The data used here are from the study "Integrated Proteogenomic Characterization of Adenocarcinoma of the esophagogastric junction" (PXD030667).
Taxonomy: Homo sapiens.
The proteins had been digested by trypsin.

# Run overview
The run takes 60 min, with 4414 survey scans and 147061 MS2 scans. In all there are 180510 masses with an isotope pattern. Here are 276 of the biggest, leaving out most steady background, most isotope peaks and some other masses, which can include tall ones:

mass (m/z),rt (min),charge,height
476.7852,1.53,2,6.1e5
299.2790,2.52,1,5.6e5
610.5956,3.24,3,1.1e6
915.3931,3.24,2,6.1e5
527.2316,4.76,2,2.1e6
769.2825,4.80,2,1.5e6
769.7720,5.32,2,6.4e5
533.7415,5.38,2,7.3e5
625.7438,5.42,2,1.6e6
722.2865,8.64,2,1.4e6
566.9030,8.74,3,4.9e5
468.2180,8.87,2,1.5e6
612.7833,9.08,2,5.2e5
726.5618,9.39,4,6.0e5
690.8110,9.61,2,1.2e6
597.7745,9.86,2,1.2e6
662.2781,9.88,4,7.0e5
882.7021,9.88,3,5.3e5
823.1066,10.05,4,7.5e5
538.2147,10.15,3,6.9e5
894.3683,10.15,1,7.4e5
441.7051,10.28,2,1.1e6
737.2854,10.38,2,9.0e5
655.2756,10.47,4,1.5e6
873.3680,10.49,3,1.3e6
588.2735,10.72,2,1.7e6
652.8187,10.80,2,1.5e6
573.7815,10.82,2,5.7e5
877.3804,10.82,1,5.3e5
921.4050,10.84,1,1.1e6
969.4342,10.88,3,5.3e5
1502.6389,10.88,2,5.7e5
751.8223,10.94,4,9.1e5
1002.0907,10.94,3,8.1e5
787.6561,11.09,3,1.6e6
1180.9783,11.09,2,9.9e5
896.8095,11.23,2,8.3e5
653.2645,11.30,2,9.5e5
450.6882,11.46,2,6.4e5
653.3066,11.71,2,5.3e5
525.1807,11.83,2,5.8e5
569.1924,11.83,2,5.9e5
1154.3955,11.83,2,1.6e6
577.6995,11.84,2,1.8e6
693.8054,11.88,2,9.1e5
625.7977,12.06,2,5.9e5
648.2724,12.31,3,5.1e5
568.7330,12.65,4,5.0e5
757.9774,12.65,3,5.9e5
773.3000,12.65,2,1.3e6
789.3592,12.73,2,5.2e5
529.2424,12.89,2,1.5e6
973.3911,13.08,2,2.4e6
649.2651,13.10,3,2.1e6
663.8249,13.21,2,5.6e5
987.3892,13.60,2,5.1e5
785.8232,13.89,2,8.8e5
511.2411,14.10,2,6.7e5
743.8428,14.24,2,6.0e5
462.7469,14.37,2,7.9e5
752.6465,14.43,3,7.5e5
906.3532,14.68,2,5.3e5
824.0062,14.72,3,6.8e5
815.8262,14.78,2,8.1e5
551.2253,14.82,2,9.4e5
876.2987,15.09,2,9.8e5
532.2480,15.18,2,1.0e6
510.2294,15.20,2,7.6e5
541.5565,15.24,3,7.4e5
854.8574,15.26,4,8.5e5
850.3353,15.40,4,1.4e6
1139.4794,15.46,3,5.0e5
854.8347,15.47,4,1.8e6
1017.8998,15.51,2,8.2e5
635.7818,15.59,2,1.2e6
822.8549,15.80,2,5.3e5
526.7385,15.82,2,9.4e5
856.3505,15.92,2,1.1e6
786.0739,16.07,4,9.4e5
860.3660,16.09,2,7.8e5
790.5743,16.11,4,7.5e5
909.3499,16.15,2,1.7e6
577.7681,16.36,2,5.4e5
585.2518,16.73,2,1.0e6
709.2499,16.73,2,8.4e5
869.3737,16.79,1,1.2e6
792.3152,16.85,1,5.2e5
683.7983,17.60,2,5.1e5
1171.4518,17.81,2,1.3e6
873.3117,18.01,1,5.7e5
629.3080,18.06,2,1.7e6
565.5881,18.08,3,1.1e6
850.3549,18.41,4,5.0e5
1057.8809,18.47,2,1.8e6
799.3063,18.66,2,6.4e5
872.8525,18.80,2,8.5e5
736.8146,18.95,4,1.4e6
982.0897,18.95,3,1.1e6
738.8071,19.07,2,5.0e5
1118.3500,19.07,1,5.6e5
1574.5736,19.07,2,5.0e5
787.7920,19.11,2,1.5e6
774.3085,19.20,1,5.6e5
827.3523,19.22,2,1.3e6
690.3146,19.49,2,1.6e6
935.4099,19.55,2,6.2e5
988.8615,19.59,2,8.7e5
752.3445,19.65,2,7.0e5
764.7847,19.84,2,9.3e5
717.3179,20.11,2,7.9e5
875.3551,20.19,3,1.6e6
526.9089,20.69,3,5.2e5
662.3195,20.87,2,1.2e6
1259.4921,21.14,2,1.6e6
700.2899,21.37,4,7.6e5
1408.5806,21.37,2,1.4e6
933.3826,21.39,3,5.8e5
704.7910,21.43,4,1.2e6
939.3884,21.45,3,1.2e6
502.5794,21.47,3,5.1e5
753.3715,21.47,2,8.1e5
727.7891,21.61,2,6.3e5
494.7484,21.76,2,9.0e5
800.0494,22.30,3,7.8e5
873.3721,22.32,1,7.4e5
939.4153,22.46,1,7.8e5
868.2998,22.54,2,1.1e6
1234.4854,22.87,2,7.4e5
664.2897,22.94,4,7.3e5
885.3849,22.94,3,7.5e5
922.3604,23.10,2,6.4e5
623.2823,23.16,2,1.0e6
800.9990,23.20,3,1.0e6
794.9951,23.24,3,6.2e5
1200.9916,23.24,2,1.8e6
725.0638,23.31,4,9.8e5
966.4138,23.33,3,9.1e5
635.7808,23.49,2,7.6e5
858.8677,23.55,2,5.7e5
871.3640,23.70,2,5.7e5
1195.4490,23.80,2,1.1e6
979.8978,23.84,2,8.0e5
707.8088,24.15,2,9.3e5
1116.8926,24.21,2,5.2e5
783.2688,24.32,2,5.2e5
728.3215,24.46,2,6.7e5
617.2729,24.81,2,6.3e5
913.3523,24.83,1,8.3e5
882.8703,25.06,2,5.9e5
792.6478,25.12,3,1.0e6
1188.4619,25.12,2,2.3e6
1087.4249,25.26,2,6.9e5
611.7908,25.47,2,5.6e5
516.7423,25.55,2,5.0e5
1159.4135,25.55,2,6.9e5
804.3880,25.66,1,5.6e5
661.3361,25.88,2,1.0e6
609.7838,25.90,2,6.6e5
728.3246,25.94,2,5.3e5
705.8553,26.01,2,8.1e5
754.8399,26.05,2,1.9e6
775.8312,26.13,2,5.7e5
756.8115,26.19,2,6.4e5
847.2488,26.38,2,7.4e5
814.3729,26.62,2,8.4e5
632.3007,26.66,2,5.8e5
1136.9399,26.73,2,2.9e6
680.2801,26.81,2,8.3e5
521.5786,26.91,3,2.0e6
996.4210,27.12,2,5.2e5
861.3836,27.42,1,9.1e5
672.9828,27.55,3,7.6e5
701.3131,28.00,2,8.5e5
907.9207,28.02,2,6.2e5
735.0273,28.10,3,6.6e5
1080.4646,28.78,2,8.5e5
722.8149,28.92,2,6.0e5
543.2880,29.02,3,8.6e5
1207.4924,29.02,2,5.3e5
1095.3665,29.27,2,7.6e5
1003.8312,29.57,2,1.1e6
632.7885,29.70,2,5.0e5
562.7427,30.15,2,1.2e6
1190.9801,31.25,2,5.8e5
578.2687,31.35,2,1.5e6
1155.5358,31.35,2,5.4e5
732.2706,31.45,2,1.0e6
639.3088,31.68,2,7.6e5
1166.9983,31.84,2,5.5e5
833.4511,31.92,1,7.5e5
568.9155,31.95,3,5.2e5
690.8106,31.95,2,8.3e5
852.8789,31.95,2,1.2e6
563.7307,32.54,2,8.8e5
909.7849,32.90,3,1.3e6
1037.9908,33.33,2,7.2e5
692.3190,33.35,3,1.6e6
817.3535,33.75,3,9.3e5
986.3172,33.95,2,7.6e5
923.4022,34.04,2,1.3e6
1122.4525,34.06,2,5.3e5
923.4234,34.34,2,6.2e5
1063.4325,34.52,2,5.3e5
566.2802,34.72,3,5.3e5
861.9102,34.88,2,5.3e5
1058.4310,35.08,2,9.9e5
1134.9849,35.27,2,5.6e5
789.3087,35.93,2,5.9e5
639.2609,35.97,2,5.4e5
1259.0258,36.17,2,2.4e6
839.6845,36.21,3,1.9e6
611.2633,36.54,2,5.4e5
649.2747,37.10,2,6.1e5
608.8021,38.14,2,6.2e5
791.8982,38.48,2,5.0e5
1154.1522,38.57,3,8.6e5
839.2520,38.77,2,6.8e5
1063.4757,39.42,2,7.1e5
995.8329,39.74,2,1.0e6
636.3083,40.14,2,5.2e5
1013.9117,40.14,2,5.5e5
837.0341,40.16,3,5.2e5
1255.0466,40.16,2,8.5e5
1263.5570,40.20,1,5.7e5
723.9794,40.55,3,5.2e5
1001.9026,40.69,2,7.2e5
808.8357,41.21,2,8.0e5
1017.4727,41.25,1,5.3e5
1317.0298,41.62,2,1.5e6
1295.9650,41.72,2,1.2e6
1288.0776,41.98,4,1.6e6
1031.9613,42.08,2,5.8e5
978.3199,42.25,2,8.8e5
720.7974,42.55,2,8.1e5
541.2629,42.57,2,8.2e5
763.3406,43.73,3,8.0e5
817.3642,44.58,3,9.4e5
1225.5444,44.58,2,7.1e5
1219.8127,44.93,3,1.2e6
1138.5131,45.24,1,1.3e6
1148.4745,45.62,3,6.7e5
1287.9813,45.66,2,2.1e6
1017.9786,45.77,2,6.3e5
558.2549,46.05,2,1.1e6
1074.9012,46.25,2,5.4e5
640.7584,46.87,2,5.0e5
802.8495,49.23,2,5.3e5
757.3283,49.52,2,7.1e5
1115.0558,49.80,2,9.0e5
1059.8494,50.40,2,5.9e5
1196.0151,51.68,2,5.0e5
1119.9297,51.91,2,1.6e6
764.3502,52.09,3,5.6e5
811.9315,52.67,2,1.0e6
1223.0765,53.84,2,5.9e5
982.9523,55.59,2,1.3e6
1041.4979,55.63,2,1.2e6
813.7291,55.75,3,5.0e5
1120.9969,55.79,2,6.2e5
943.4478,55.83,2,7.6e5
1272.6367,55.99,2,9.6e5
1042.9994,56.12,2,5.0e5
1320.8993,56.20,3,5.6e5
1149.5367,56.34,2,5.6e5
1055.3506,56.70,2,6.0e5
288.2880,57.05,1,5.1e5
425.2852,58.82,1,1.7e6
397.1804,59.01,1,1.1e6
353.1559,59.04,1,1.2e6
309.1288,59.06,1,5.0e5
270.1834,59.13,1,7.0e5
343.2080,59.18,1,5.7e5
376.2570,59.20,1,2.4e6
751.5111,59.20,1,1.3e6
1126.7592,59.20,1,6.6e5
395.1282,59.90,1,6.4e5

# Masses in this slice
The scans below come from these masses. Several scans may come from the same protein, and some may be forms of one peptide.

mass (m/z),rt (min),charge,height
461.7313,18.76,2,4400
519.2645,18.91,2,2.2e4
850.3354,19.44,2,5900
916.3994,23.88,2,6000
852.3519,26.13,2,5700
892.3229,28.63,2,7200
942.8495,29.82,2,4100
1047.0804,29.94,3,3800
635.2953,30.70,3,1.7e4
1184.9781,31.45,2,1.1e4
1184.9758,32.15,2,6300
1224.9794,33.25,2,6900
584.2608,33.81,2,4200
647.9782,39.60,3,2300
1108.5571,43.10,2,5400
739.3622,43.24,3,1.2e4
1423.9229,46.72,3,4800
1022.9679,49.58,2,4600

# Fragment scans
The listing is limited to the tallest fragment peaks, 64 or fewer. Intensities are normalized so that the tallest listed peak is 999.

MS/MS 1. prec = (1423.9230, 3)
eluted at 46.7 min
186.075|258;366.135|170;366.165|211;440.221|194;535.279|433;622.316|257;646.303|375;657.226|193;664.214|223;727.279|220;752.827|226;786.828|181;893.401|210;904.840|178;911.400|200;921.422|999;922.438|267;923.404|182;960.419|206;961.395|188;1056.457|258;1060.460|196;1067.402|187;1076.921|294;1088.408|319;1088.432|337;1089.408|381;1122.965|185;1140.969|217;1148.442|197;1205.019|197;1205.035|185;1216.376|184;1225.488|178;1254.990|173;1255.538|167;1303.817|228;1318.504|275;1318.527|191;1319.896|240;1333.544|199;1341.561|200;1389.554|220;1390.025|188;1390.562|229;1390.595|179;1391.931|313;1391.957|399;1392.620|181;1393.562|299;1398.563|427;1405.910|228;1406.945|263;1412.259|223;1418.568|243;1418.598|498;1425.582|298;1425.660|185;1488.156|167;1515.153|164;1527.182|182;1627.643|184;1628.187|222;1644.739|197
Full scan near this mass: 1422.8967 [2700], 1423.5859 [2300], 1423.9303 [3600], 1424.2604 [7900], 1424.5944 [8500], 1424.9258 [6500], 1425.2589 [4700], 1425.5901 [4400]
Possible identities:
1. DTDTLVHEAGSQYGTWTEQC(cam)QSGESLATES(ph)PDSSATSTR	90%
Source protein: Uncharacterized protein KIAA1671 (KIAA1671, Q9BY89)
Assigned peaks: 535.279: y5 | 622.316: y6 | 646.303: y13-98^2 | 786.828: y15-17^2 | 893.401: b8-18 | 911.400: b8 | 921.422: y9 | 923.404: b17-17^2 | 1060.460: b19^2 | 1067.402: y20-17^2 | 1088.432: y10 | 1254.990: y23^2 | 1318.527: y12 | 1389.554: y13 | 1390.562: y13+i | 1398.563: y25^2 | 1418.568: y26-17^2 | 1527.182: b28^2

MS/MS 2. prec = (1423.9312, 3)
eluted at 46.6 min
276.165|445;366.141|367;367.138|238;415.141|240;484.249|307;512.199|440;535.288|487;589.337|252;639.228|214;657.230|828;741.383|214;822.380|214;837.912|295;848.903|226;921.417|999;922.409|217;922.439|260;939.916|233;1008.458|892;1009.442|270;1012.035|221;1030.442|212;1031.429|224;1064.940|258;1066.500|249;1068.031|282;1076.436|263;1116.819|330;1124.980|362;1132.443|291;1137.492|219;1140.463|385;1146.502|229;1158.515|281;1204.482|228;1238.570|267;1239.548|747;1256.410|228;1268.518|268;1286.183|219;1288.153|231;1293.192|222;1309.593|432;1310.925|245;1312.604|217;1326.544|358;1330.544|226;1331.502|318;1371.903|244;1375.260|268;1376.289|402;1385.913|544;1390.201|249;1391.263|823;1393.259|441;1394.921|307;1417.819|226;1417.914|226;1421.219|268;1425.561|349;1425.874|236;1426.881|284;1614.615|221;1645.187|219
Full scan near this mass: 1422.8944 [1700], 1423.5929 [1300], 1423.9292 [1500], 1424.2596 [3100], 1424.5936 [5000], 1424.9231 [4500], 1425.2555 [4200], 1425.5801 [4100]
Possible identities:
1. DTDT(ph)LVHEAGSQYGTWTEQC(cam)QSGESLATESPDSSATSTR	35%
2. DT(ph)DTLVHEAGSQYGTWTEQC(cam)QSGESLATESPDSSATSTR	10%
3. DTDTLVHEAGS(ph)QYGTWTEQC(cam)QSGESLATESPDSSATSTR	5%
4. something else	50%
The peaks do not settle the modification site.
Source protein: Uncharacterized protein KIAA1671 (KIAA1671, Q9BY89), if the peptide is right
Assigned peaks (first sequence): 276.165: y2 | 415.141: b4-98 | 535.288: y5 | 921.417: y9 | 1008.458: y10 | 1137.492: y11 | 1238.570: y12 | 1309.593: y13 | 1391.263: p-98^3 | 1417.914: p-18^3

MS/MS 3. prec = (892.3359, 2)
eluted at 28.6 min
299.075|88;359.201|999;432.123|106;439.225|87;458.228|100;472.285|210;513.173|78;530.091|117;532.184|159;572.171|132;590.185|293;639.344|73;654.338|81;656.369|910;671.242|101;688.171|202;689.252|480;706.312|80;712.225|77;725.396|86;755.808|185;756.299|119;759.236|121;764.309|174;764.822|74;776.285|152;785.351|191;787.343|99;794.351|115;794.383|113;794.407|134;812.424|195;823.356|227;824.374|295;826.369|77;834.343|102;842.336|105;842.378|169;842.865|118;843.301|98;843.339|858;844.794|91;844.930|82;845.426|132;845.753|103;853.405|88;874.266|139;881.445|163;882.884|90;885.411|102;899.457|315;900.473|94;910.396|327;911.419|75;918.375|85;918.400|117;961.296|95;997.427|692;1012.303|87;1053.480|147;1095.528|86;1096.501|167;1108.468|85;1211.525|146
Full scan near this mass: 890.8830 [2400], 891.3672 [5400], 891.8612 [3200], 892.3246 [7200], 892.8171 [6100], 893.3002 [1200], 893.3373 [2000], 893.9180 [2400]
Possible identities:
1. SASS(ph)C(cam)DVSSS(ph)PSLPSR	55%
2. SAS(ph)SC(cam)DVSSS(ph)PSLPSR	30%
3. S(ph)ASSC(cam)DVSSS(ph)PSLPSR	15%
The peaks do not settle the modification site.
Source protein: GATOR1 complex protein DEPDC5 (DEPDC5, O75140)
Assigned peaks (first sequence): 359.201: y3 | 472.285: y4 | 530.091: internal-SS(ph)C(cam)D | 590.185: b6-98 | 639.344: y6-17 | 656.369: y6 | 688.171: b6 | 689.252: b7-98 | 725.396: y7-98 | 764.309: y14-98^2 | 776.285: b8-98 | 812.424: y8-98 | 823.356: y7 | 843.339: p-98^2 | 874.266: b8 | 899.457: y9-98 | 910.396: y8 | 961.296: b9 | 997.427: y9 | 1096.501: y10 | 1211.525: y11

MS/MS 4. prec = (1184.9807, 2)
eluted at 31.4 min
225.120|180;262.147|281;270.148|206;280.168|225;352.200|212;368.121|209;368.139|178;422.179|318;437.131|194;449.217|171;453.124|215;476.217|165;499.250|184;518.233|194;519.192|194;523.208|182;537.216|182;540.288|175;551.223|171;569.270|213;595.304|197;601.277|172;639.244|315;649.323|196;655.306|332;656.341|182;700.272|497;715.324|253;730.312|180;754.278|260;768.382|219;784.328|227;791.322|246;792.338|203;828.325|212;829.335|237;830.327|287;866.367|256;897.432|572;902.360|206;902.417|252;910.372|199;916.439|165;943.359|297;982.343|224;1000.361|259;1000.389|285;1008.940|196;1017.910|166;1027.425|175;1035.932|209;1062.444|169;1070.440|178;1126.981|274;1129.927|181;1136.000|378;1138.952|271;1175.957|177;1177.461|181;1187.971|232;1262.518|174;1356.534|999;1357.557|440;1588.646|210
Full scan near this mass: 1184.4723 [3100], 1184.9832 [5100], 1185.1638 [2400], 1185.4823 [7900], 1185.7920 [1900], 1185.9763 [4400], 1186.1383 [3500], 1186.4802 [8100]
Possible identities:
1. LSS(ph)LSSQTEPTSAGDQYDC(cam)SR	40%
2. LSSLSS(ph)QTEPTSAGDQYDC(cam)SR	20%
3. LSSLS(ph)SQTEPTSAGDQYDC(cam)SR	20%
4. LS(ph)SLSSQTEPTSAGDQYDC(cam)SR	10%
The peaks do not settle the modification site.
Source protein: Uncharacterized protein KIAA1671 (KIAA1671, Q9BY89)
Assigned peaks (first sequence): 262.147: y2 | 270.148: b3-98 | 368.121: b3 | 422.179: y3 | 519.192: y4-18 | 537.216: y4 | 700.272: y5 | 828.325: y6 | 866.367: b8-18 | 943.359: y7 | 1000.389: y8 | 1035.932: y19-98^2 | 1136.000: p-98^2 | 1175.957: p-18^2 | 1356.534: y12

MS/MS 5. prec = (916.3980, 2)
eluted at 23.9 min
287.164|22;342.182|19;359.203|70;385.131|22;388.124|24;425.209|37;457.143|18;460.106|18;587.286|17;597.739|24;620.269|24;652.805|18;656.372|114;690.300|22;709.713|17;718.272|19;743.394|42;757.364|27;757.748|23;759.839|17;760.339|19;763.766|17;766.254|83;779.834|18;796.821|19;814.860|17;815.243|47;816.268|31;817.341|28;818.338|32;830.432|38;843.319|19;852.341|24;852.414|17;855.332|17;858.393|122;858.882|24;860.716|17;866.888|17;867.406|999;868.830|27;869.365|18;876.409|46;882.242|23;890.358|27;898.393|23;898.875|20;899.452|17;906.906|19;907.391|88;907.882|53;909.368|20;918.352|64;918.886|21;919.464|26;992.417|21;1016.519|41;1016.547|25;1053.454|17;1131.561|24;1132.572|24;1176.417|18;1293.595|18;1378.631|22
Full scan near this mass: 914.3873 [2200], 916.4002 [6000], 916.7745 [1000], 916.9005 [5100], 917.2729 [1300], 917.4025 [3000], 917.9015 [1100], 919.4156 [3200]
Possible identities:
1. KSAS(ph)SC(cam)DVSSSPSLPSR	70%
2. KS(ph)ASSC(cam)DVSSSPSLPSR	15%
3. KSASS(ph)C(cam)DVSSSPSLPSR	10%
The peaks do not settle the modification site.
Source protein: GATOR1 complex protein DEPDC5 (DEPDC5, O75140)
Assigned peaks (first sequence): 342.182: y3-17 | 359.203: y3 | 656.372: y6 | 718.272: b7-98 | 743.394: y7 | 759.839: y15-98^2 | 760.339: y15-98^2+i | 816.268: b7 | 817.341: b8-98 | 830.432: y8 | 852.341: y16^2 | 867.406: p-98^2 | 899.452: y9-18 | 907.391: p-18^2 | 907.882: p-17^2 | 1016.547: y10 | 1131.561: y11 | 1132.572: y11+i | 1176.417: b11 | 1378.631: y13

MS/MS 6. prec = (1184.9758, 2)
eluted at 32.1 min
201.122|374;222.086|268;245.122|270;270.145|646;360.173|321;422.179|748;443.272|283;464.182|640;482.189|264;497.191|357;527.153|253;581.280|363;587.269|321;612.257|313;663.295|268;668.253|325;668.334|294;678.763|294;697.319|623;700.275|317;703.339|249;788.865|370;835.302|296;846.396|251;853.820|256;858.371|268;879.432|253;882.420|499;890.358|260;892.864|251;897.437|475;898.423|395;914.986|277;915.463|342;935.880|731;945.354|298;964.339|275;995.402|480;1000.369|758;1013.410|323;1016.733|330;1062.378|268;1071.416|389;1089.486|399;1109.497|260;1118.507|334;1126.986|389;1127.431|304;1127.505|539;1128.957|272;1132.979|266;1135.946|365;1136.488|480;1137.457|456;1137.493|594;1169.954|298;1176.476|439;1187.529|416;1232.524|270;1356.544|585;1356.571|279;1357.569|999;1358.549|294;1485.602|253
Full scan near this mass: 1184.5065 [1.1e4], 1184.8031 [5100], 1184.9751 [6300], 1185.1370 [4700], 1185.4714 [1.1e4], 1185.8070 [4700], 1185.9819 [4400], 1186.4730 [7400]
Possible identities:
1. LSSLSS(ph)QTEPTSAGDQYDC(cam)SR	45%
2. LSSLS(ph)SQTEPTSAGDQYDC(cam)SR	20%
3. LSSLSSQT(ph)EPTSAGDQYDC(cam)SR	10%
4. LSS(ph)LSSQTEPTSAGDQYDC(cam)SR	10%
The peaks do not settle the modification site.
Source protein: Uncharacterized protein KIAA1671 (KIAA1671, Q9BY89)
Assigned peaks (first sequence): 201.122: b2 | 245.122: y2-17 | 270.145: b3-18 | 422.179: y3 | 700.275: y5 | 935.880: y17-98^2 | 995.402: b9-18 | 1000.369: y8 | 1013.410: b9 | 1071.416: y9 | 1176.476: p-17^2 | 1356.544: y12 | 1485.602: y13

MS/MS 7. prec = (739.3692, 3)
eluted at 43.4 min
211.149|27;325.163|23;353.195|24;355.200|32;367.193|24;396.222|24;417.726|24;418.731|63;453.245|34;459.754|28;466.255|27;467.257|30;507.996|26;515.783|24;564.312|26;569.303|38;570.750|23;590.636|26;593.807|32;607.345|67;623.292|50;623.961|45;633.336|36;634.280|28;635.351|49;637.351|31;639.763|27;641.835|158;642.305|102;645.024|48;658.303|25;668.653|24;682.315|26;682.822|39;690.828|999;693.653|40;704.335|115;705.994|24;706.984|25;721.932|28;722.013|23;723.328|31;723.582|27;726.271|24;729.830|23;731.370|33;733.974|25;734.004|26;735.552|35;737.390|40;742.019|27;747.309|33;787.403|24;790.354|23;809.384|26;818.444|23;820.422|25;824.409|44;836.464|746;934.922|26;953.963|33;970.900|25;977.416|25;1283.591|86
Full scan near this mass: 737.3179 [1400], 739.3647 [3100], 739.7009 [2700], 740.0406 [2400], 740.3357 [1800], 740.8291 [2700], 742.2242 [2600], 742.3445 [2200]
Possible identities:
1. TQKPNPAVPPPLSSS(ph)PLYSR	60%
2. TQKPNPAVPPPLSS(ph)SPLYSR	15%
3. TQKPNPAVPPPLS(ph)SSPLYSR	10%
The peaks do not settle the modification site.
Source protein: GATOR1 complex protein DEPDC5 (DEPDC5, O75140)
Assigned peaks (first sequence): 325.163: b6-17^2 | 418.731: b8^2 | 467.257: b9^2 | 515.783: b10^2 | 564.312: b11^2 | 569.303: b5 | 635.351: y5 | 641.835: y12-98^2 | 642.305: y11^2 | 682.315: y12-17^2 | 682.822: y12-17^2+i | 690.828: y12^2 | 731.370: y13-18^2 | 737.390: b7 | 818.444: b8-18 | 824.409: y15^2 | 836.464: b8 | 1283.591: y11

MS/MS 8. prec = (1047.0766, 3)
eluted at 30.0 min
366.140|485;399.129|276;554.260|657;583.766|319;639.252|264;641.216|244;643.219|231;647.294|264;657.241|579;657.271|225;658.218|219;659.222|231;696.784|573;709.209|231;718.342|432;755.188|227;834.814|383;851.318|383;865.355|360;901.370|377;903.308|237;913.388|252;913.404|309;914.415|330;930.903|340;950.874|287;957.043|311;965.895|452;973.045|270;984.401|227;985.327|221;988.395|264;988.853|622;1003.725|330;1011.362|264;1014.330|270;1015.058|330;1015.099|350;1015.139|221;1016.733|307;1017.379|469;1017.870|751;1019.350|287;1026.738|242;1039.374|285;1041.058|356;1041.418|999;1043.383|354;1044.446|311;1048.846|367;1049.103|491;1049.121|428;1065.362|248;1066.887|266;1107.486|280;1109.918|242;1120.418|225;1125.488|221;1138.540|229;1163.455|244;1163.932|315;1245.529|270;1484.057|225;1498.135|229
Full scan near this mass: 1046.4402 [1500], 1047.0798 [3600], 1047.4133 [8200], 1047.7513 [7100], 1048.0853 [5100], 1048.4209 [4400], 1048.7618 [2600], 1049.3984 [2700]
Possible identities:
1. S(ph)TSVDHSSTDLESTDGM(ox)EGPPPPDAC(cam)PEK	25%
2. STSVDHS(ph)STDLESTDGM(ox)EGPPPPDAC(cam)PEK	10%
3. STSVDHSS(ph)TDLESTDGM(ox)EGPPPPDAC(cam)PEK	5%
4. STS(ph)VDHSSTDLESTDGM(ox)EGPPPPDAC(cam)PEK	5%
5. something else	55%
The peaks do not settle the modification site.
Source protein: Uncharacterized protein KIAA1671 (KIAA1671, Q9BY89), if the peptide is right
Assigned peaks (first sequence): 554.260: y10^2 | 647.294: y12^2 | 913.404: y8 | 914.415: y8+i | 1041.418: p-17^3

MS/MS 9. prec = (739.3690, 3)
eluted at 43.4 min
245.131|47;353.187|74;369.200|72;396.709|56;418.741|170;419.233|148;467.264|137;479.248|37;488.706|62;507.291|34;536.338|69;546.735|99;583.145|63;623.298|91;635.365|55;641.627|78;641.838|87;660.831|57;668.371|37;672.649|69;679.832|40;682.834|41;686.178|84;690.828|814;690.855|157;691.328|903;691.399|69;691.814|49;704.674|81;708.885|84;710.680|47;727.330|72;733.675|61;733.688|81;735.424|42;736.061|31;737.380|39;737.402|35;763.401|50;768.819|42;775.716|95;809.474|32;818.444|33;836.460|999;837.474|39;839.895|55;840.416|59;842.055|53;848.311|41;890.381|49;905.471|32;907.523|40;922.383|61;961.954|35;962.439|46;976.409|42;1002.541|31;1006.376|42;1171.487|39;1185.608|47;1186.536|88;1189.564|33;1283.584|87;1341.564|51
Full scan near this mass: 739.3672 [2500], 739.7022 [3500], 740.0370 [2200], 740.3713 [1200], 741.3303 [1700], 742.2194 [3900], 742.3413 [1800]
Possible identities:
1. TQKPNPAVPPPLSSS(ph)PLYSR	65%
2. TQKPNPAVPPPLSS(ph)SPLYSR	10%
3. TQKPNPAVPPPLSSSPLYS(ph)R	5%
4. something else	20%
The peaks do not settle the modification site.
Source protein: GATOR1 complex protein DEPDC5 (DEPDC5, O75140)
Assigned peaks (first sequence): 369.200: b7^2 | 418.741: b8^2 | 467.264: b9^2 | 488.706: y8^2 | 641.838: y12-98^2 | 690.828: y12^2 | 691.328: y12^2+i | 733.688: p-17^3 | 737.402: b7 | 818.444: b8-18 | 836.460: b8 | 976.409: y8 | 1185.608: y11-98 | 1186.536: y10 | 1283.584: y11

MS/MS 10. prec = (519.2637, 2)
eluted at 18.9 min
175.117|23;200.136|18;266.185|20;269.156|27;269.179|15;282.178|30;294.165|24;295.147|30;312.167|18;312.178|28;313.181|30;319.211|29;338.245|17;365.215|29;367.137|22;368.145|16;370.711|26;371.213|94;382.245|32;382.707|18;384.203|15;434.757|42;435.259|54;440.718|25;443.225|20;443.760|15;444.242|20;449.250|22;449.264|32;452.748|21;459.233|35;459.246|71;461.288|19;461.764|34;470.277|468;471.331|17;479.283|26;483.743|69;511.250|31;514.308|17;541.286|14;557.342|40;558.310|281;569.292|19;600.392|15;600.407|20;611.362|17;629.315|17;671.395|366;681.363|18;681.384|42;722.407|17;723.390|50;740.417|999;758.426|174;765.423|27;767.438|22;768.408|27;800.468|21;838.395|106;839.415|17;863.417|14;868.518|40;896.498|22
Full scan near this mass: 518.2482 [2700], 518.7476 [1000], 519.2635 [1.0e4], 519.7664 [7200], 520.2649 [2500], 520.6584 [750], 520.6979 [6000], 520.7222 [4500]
Possible identities:
1. AKS(ph)IVFHR	99%
Source protein: GTP-binding nuclear protein Ran (RAN, P62826)
Assigned peaks: 175.117: y1 | 200.136: b2 | 269.156: b3-98 | 294.165: y2-18 | 295.147: y2-17 | 312.178: y2 | 367.137: b3 | 370.711: y6-98^2 | 382.245: b4-98 | 384.203: internal-VFH | 434.757: y7-98^2 | 459.246: y3 | 470.277: p-98^2 | 483.743: y7^2 | 541.286: y4-17 | 558.310: y4 | 671.395: y5 | 740.417: y6-98 | 838.395: y6 | 863.417: b7 | 868.518: y7-98

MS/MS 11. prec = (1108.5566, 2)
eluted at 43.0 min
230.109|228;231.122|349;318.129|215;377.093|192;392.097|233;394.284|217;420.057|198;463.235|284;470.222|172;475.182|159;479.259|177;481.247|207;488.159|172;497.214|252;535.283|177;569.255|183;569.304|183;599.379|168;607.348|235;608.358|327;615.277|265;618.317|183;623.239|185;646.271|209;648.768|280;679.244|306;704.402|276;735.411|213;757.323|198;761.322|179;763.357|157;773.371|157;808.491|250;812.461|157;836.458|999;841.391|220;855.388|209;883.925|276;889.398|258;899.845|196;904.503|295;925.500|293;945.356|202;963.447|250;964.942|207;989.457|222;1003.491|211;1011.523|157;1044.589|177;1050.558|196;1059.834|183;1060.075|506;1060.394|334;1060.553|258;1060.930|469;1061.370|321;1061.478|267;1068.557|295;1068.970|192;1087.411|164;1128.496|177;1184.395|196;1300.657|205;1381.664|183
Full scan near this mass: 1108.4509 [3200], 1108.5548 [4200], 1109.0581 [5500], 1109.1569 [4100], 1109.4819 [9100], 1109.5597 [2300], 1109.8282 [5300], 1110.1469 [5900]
Possible identities:
1. TQKPNPAVPPPLSSS(ph)PLYSR	25%
2. TQKPNPAVPPPLSS(ph)SPLYSR	10%
3. TQKPNPAVPPPLSSSPLYS(ph)R	10%
4. TQKPNPAVPPPLS(ph)SSPLYSR	10%
5. something else	45%
The peaks do not settle the modification site.
Source protein: GATOR1 complex protein DEPDC5 (DEPDC5, O75140), if the peptide is right
Assigned peaks (first sequence): 230.109: b2 | 569.304: b5 | 618.317: y5-17 | 836.458: b8 | 889.398: y7

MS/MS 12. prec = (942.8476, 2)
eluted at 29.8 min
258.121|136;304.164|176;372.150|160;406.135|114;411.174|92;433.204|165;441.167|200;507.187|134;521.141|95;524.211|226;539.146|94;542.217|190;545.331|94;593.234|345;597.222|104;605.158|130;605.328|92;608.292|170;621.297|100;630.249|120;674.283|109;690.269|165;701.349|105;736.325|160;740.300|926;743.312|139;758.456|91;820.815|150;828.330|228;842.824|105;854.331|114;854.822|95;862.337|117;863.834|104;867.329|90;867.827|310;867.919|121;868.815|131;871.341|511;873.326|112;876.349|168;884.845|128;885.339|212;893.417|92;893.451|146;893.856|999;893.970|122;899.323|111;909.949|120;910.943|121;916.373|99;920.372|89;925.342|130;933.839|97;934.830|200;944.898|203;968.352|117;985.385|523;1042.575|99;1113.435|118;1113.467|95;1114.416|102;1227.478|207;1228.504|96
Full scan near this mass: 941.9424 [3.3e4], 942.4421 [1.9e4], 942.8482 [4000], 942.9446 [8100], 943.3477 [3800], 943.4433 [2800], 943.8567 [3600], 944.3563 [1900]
Possible identities:
1. NSTS(ph)STNQNMFC(cam)EER	40%
2. NS(ph)TSSTNQNMFC(cam)EER	20%
3. NSTSS(ph)TNQNMFC(cam)EER	15%
4. NST(ph)SSTNQNMFC(cam)EER	15%
The peaks do not settle the modification site.
Source protein: GATOR1 complex protein DEPDC5 (DEPDC5, O75140)
Assigned peaks (first sequence): 304.164: y2 | 372.150: b4-98 | 433.204: y3 | 539.146: b5-18 | 593.234: y4 | 674.283: b7-98 | 740.300: y5 | 871.341: y6 | 893.856: p-98^2 | 916.373: b9-98 | 933.839: p-18^2 | 968.352: y7-17 | 985.385: y7 | 1113.435: y8 | 1227.478: y9

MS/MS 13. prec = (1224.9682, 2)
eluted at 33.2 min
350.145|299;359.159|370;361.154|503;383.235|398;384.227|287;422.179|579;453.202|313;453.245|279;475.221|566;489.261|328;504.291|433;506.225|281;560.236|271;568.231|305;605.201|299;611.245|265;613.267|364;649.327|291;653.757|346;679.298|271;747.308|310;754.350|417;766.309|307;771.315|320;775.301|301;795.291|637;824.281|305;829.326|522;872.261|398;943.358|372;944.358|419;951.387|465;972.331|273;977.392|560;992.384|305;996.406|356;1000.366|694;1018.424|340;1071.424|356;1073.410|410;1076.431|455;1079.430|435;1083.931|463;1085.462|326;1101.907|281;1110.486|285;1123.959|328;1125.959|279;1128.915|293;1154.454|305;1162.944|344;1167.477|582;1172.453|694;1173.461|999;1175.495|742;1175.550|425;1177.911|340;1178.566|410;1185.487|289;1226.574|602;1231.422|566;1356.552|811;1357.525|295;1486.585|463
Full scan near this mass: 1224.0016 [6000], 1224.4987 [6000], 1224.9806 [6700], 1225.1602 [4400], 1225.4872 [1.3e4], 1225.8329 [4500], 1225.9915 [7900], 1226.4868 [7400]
Possible identities:
1. LSS(ph)LSSQT(ph)EPTSAGDQYDC(cam)SR	15%
2. LSS(ph)LSS(ph)QTEPTSAGDQYDC(cam)SR	15%
3. LSSLS(ph)SQT(ph)EPTSAGDQYDC(cam)SR	10%
4. LSSLS(ph)S(ph)QTEPTSAGDQYDC(cam)SR	10%
5. something else	50%
The peaks do not settle the modification site.
Source protein: Uncharacterized protein KIAA1671 (KIAA1671, Q9BY89), if the peptide is right
Assigned peaks (first sequence): 383.235: b4-98 | 422.179: y3 | 568.231: b5 | 766.309: b7-17 | 943.358: y7 | 944.358: y7+i | 1000.366: y8 | 1071.424: y9 | 1356.552: y12

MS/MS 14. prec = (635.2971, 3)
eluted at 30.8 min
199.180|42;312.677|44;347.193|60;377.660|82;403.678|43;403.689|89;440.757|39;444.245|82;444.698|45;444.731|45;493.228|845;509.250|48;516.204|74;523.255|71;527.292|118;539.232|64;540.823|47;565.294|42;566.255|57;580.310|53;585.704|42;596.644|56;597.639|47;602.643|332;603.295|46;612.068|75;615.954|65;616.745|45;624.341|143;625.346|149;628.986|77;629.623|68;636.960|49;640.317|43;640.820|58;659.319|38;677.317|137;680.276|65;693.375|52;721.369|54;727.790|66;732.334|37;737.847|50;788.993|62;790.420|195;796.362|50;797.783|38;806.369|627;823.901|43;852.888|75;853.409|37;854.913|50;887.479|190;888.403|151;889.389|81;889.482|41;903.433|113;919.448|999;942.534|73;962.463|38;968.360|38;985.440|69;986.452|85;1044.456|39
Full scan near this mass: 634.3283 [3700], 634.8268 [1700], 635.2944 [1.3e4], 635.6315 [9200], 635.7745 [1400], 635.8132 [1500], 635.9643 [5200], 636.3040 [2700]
Possible identities:
1. KYQEQELPPS(ph)PPSAPR	99%
Source protein: Ras-related protein R-Ras (RRAS, P10301)
Assigned peaks: 312.677: y6^2 | 347.193: y7-98^2 | 403.689: b6^2 | 444.245: y9-98^2 | 444.698: y8^2 | 493.228: y9^2 | 527.292: y5 | 565.294: y11-98^2 | 602.643: p-98^3 | 624.341: y6 | 629.623: p-17^3 | 640.317: b11-98^2 | 640.820: b11-98^2+i | 659.319: b5-18 | 677.317: b5 | 693.375: y7-98 | 737.847: b12^2 | 790.420: y8-98 | 806.369: b6 | 887.479: y9-98 | 888.403: y8 | 919.448: b7 | 985.440: y9

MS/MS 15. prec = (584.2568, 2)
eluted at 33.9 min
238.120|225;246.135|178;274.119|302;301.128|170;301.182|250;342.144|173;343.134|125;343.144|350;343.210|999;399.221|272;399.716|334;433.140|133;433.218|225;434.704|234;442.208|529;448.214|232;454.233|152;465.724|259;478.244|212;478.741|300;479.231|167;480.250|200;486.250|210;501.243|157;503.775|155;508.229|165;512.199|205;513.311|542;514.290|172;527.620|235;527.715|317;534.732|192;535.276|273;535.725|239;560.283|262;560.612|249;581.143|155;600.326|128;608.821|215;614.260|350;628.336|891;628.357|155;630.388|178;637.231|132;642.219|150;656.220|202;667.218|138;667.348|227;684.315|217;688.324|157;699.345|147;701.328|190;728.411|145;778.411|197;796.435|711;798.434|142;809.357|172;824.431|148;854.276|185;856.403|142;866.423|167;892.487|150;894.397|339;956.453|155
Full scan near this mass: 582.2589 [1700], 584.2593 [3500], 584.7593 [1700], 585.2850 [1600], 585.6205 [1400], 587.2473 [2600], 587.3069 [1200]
Possible identities:
1. IC(cam)S(ph)VDGIPAR	99%
Source protein: Ras-related protein R-Ras (RRAS, P10301)
Assigned peaks: 274.119: b2 | 343.144: b3-98 | 343.210: y3 | 442.208: b4-98 | 513.311: y5 | 527.715: y9^2 | 535.276: p-98^2 | 614.260: b6-98 | 628.336: y6 | 796.435: y8-98 | 894.397: y8 | 956.453: y9-98

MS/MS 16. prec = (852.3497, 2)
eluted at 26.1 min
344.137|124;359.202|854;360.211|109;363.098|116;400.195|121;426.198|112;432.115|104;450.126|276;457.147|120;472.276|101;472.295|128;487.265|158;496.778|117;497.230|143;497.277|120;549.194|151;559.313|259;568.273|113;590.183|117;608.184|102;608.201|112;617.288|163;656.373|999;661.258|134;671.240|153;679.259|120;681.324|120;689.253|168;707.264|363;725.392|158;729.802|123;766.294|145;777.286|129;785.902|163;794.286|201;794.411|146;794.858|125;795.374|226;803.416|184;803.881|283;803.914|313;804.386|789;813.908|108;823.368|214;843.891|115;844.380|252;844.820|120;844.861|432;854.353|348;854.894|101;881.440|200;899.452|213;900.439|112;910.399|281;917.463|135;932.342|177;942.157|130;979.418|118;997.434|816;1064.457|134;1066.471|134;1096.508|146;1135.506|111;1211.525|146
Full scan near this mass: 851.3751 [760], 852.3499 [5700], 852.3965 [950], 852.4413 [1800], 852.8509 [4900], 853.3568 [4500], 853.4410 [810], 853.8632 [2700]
Possible identities:
1. SASSC(cam)DVSSS(ph)PSLPSR	99%
Source protein: GATOR1 complex protein DEPDC5 (DEPDC5, O75140)
Assigned peaks: 359.202: y3 | 363.098: internal-SC(cam)D | 450.126: internal-SSC(cam)D | 472.295: y4 | 559.313: y5 | 590.183: b6-18 | 608.201: b6 | 656.373: y6 | 689.253: b7-18 | 707.264: b7 | 725.392: y7-98 | 729.802: y13^2 | 794.286: b8 | 823.368: y7 | 899.452: y9-98 | 910.399: y8 | 979.418: y9-18 | 997.434: y9 | 1096.508: y10 | 1211.525: y11

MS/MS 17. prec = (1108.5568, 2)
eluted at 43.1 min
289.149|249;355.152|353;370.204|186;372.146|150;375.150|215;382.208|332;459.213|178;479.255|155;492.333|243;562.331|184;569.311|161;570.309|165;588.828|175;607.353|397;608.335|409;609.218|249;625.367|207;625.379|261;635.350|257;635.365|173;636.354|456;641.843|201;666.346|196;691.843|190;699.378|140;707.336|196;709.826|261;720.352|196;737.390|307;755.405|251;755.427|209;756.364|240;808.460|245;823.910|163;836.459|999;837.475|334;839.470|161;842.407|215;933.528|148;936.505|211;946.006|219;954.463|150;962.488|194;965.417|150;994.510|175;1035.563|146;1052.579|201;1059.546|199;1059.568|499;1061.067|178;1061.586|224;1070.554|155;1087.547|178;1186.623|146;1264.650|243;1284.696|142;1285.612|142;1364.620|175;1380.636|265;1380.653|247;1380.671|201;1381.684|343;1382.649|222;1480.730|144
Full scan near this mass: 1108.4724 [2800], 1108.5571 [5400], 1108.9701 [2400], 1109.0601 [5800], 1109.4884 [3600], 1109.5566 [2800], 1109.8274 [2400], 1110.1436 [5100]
Possible identities:
1. TQKPNPAVPPPLSSS(ph)PLYSR	60%
2. TQKPNPAVPPPLSS(ph)SPLYSR	15%
3. TQKPNPAVPPPLS(ph)SSPLYSR	15%
The peaks do not settle the modification site.
Source protein: GATOR1 complex protein DEPDC5 (DEPDC5, O75140)
Assigned peaks (first sequence): 382.208: internal-NPAV | 569.311: b5 | 635.350: y5 | 641.843: y12-98^2 | 666.346: b6 | 699.378: b14-17^2 | 737.390: b7 | 836.459: b8 | 933.528: b9 | 1059.568: p-98^2 | 1380.653: y12

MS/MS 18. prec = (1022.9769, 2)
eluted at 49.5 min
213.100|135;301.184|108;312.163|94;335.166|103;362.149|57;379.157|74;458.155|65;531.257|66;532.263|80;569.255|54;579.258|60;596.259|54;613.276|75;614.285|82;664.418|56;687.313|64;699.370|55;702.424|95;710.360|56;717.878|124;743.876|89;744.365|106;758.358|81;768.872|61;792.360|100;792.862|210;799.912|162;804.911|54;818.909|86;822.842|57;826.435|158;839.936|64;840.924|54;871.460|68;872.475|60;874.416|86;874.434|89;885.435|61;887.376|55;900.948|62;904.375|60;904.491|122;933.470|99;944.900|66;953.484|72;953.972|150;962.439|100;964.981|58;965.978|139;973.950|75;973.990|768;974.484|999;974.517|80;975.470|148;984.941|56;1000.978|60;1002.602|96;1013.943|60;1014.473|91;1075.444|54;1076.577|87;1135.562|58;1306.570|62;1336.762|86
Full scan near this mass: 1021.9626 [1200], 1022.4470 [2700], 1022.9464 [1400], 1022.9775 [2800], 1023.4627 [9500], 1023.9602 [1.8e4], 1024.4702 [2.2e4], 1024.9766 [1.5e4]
Possible identities:
1. FSNIS(ph)PENHISLTNVVGH	75%
2. something else	25%
Source protein: Interferon-inducible double-stranded RNA-dependent protein kinase activator A (PRKRA, O75569), if the peptide is right
Assigned peaks: 213.100: y2 | 312.163: y3 | 531.257: b5-98 | 768.872: b14-98^2 | 792.360: y14^2 | 799.912: y15-98^2 | 826.435: y8 | 973.990: p-98^2 | 974.484: p-98^2+i | 1014.473: p-17^2 | 1076.577: y10 | 1306.570: b11

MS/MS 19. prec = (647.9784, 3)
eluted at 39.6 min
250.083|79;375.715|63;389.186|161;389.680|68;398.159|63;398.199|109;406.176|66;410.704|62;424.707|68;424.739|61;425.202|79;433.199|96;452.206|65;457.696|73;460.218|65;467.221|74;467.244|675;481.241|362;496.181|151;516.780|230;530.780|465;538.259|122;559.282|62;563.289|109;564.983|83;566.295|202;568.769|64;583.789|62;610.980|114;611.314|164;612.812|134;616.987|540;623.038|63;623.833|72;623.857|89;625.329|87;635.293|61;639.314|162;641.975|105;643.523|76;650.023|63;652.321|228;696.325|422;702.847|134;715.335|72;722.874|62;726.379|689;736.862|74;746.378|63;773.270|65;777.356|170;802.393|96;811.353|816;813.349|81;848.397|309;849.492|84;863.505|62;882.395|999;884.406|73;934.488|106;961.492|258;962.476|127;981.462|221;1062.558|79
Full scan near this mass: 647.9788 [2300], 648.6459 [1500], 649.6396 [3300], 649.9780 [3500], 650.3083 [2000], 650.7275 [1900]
Possible identities:
1. KRS(ph)PLDAIVADGTAEYR	99%
Source protein: Phospholipid-transporting ATPase IC (ATP8B1, O43520)
Assigned peaks: 375.715: b7-98^2 | 389.186: b6^2 | 406.176: y7^2 | 424.707: b7^2 | 452.206: b3 | 467.221: y3 | 481.241: b8^2 | 530.780: b9^2 | 538.259: y4 | 566.295: b10^2 | 639.314: y5 | 641.975: p-18^3 | 652.321: b12^2 | 696.325: y6 | 702.847: b13^2 | 736.862: y14-18^2 | 777.356: b6 | 811.353: y7 | 848.397: b7 | 863.505: b8-98 | 882.395: y8 | 884.406: b16^2 | 961.492: b8 | 981.462: y9

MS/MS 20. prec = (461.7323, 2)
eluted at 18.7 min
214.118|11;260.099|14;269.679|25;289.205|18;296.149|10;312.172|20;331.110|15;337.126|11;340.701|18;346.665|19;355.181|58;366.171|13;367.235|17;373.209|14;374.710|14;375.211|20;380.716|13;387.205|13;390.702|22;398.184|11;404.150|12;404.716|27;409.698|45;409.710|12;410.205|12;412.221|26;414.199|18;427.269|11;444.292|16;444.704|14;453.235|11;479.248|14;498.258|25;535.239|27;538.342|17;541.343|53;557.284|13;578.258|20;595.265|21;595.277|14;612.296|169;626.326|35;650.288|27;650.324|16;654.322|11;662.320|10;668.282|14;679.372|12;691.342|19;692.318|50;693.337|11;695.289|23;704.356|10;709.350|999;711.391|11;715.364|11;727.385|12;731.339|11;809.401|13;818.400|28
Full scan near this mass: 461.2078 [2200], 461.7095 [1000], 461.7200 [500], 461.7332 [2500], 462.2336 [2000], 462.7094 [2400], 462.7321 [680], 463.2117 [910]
Possible identities:
1. NVPNWHR	95%
Source protein: GTP-binding nuclear protein Ran (RAN, P62826)
Assigned peaks: 214.118: b2 | 312.172: y2 | 346.665: y5-17^2 | 355.181: y5^2 | 366.171: b6-17^2 | 398.184: internal-PNW | 404.716: y6^2 | 498.258: y3 | 535.239: internal-PNWH | 595.277: y4-17 | 612.296: y4 | 692.318: y5-17 | 709.350: y5 | 731.339: b6-17

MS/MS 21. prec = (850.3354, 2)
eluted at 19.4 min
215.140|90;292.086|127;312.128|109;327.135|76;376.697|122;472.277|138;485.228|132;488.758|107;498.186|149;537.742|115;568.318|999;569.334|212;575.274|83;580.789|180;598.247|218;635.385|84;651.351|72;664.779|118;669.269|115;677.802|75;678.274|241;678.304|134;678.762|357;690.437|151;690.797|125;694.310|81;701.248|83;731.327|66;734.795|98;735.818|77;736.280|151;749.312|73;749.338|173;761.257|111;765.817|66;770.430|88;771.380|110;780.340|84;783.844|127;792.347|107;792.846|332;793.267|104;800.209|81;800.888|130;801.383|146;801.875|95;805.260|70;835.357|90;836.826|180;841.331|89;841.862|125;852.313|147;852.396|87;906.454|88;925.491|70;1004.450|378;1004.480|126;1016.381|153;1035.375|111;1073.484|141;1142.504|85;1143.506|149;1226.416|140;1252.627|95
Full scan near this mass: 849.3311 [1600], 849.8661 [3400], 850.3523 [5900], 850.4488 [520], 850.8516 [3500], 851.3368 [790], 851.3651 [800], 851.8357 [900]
Possible identities:
1. TQDPSS(ph)PGTT(ph)PPQAR	75%
2. T(ph)QDPSSPGTT(ph)PPQAR	10%
3. something else	15%
The peaks do not settle the modification site.
Source protein: Chromatin assembly factor 1 subunit B (CHAF1B, Q13112)
Assigned peaks (first sequence): 327.135: b3-18 | 568.318: y5 | 598.247: b6-98 | 651.351: y6-98 | 669.269: y12-18^2 | 678.274: y12^2 | 731.327: y6-18 | 749.338: y6 | 793.267: b7 | 841.331: p-18^2 | 1004.450: y9 | 1073.484: y10-98

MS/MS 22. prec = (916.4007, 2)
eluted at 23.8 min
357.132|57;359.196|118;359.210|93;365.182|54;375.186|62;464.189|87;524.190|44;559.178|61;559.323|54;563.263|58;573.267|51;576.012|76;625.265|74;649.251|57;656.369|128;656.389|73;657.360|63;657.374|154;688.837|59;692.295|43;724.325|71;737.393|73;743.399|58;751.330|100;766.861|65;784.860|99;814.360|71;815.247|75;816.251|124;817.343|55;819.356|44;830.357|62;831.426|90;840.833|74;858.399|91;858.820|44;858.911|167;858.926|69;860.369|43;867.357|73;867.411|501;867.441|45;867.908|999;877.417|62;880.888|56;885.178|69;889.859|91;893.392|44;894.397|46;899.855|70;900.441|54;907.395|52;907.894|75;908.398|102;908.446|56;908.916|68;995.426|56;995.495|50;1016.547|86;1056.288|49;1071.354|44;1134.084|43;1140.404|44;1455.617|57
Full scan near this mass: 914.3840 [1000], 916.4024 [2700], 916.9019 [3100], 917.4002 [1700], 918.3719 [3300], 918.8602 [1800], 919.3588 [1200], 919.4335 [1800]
Possible identities:
1. KSASS(ph)C(cam)DVSSSPSLPSR	45%
2. KSAS(ph)SC(cam)DVSSSPSLPSR	30%
3. KS(ph)ASSC(cam)DVSSSPSLPSR	15%
The peaks do not settle the modification site.
Source protein: GATOR1 complex protein DEPDC5 (DEPDC5, O75140)
Assigned peaks (first sequence): 359.210: y3 | 559.323: y5 | 656.369: y6 | 724.325: y14-98^2 | 743.399: y7 | 816.251: b7 | 817.343: b8-98 | 867.411: p-98^2 | 867.908: p-98^2+i | 900.441: y9-17 | 907.395: p-18^2 | 907.894: p-17^2 | 908.398: p-17^2+i | 1016.547: y10

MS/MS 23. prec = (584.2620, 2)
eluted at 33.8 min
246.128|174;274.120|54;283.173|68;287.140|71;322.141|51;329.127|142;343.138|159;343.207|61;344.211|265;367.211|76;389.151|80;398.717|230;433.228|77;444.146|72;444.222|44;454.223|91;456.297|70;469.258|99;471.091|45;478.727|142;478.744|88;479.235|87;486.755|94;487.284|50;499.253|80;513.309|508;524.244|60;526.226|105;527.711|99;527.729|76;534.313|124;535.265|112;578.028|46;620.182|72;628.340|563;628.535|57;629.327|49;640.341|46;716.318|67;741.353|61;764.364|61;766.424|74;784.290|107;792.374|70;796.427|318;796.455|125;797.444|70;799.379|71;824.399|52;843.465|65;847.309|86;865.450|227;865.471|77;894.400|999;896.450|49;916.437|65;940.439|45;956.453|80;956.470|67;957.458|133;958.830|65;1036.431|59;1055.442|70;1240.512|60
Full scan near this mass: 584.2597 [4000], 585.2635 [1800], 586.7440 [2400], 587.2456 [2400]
The same precursor as scan 15 and at about the same time. The peaks in common include that scan's b2, y3, y5, y6, y8 and y9^2.
Possible identities:
1. IC(cam)S(ph)VDGIPAR	99%
Source protein: Ras-related protein R-Ras (RRAS, P10301)
Assigned peaks: 246.128: a2 | 274.120: b2 | 343.138: b3-98 | 343.207: y3 | 398.717: y8-98^2 | 456.297: y4 | 478.727: y9-98^2 | 513.309: y5 | 527.729: y9^2 | 535.265: p-98^2 | 628.340: y6 | 796.427: y8-98 | 824.399: b8-98 | 894.400: y8 | 956.470: y9-98 | 1036.431: y9-18

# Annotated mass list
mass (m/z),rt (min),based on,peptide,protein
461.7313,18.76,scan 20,NVPNWHR,RAN
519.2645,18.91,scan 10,AKS(ph)IVFHR,RAN
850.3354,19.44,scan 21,TQDPSS(ph)PGTT(ph)PPQAR (site uncertain),CHAF1B
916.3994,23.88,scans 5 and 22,KSAS(ph)SC(cam)DVSSSPSLPSR (site uncertain),DEPDC5
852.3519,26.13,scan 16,SASSC(cam)DVSSS(ph)PSLPSR,DEPDC5
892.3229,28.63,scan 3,SASS(ph)C(cam)DVSSS(ph)PSLPSR (site uncertain),DEPDC5
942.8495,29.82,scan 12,NSTS(ph)STNQNMFC(cam)EER (site uncertain),DEPDC5
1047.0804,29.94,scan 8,S(ph)TSVDHSSTDLESTDGM(ox)EGPPPPDAC(cam)PEK (only a guess),"KIAA1671, if the peptide is right"
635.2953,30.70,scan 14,KYQEQELPPS(ph)PPSAPR,RRAS
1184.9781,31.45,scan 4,LSS(ph)LSSQTEPTSAGDQYDC(cam)SR (site uncertain),KIAA1671
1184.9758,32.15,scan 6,LSSLSS(ph)QTEPTSAGDQYDC(cam)SR (site uncertain),KIAA1671
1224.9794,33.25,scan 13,LSS(ph)LSSQT(ph)EPTSAGDQYDC(cam)SR (only a guess),"KIAA1671, if the peptide is right"
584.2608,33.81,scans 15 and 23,IC(cam)S(ph)VDGIPAR,RRAS
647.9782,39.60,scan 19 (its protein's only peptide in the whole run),KRS(ph)PLDAIVADGTAEYR,ATP8B1 (rests on one peptide)
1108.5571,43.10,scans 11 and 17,TQKPNPAVPPPLSSS(ph)PLYSR (site uncertain),DEPDC5
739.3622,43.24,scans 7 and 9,TQKPNPAVPPPLSSS(ph)PLYSR (site uncertain),DEPDC5
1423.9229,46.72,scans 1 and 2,DTDTLVHEAGSQYGTWTEQC(cam)QSGESLATES(ph)PDSSATSTR,KIAA1671
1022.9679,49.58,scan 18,FSNIS(ph)PENHISLTNVVGH (uncertain),"PRKRA, if the peptide is right"

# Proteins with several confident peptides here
- Scans 1, 4 and 6: 2 peptides of Uncharacterized protein KIAA1671 (KIAA1671, Q9BY89). These scans cover residues 1526-1564 and 1572-1592 of its 1806 residues. Scans 2, 8 and 13 may belong here too.
- Scans 3, 5, 7, 9, 12, 16, 17 and 22: 4 peptides of GATOR1 complex protein DEPDC5 (DEPDC5, O75140). These scans cover residues 493-509, 819-838 and 1529-1543 of its 1603 residues. Scan 11 may belong here too.
- Scans 10 and 20: 2 peptides of GTP-binding nuclear protein Ran (RAN, P62826). These scans cover residues 100-106 and 133-140 of its 216 residues.
- Scans 14, 15 and 23: 2 peptides of Ras-related protein R-Ras (RRAS, P10301). These scans cover residues 69-78 and 192-207 of its 218 residues.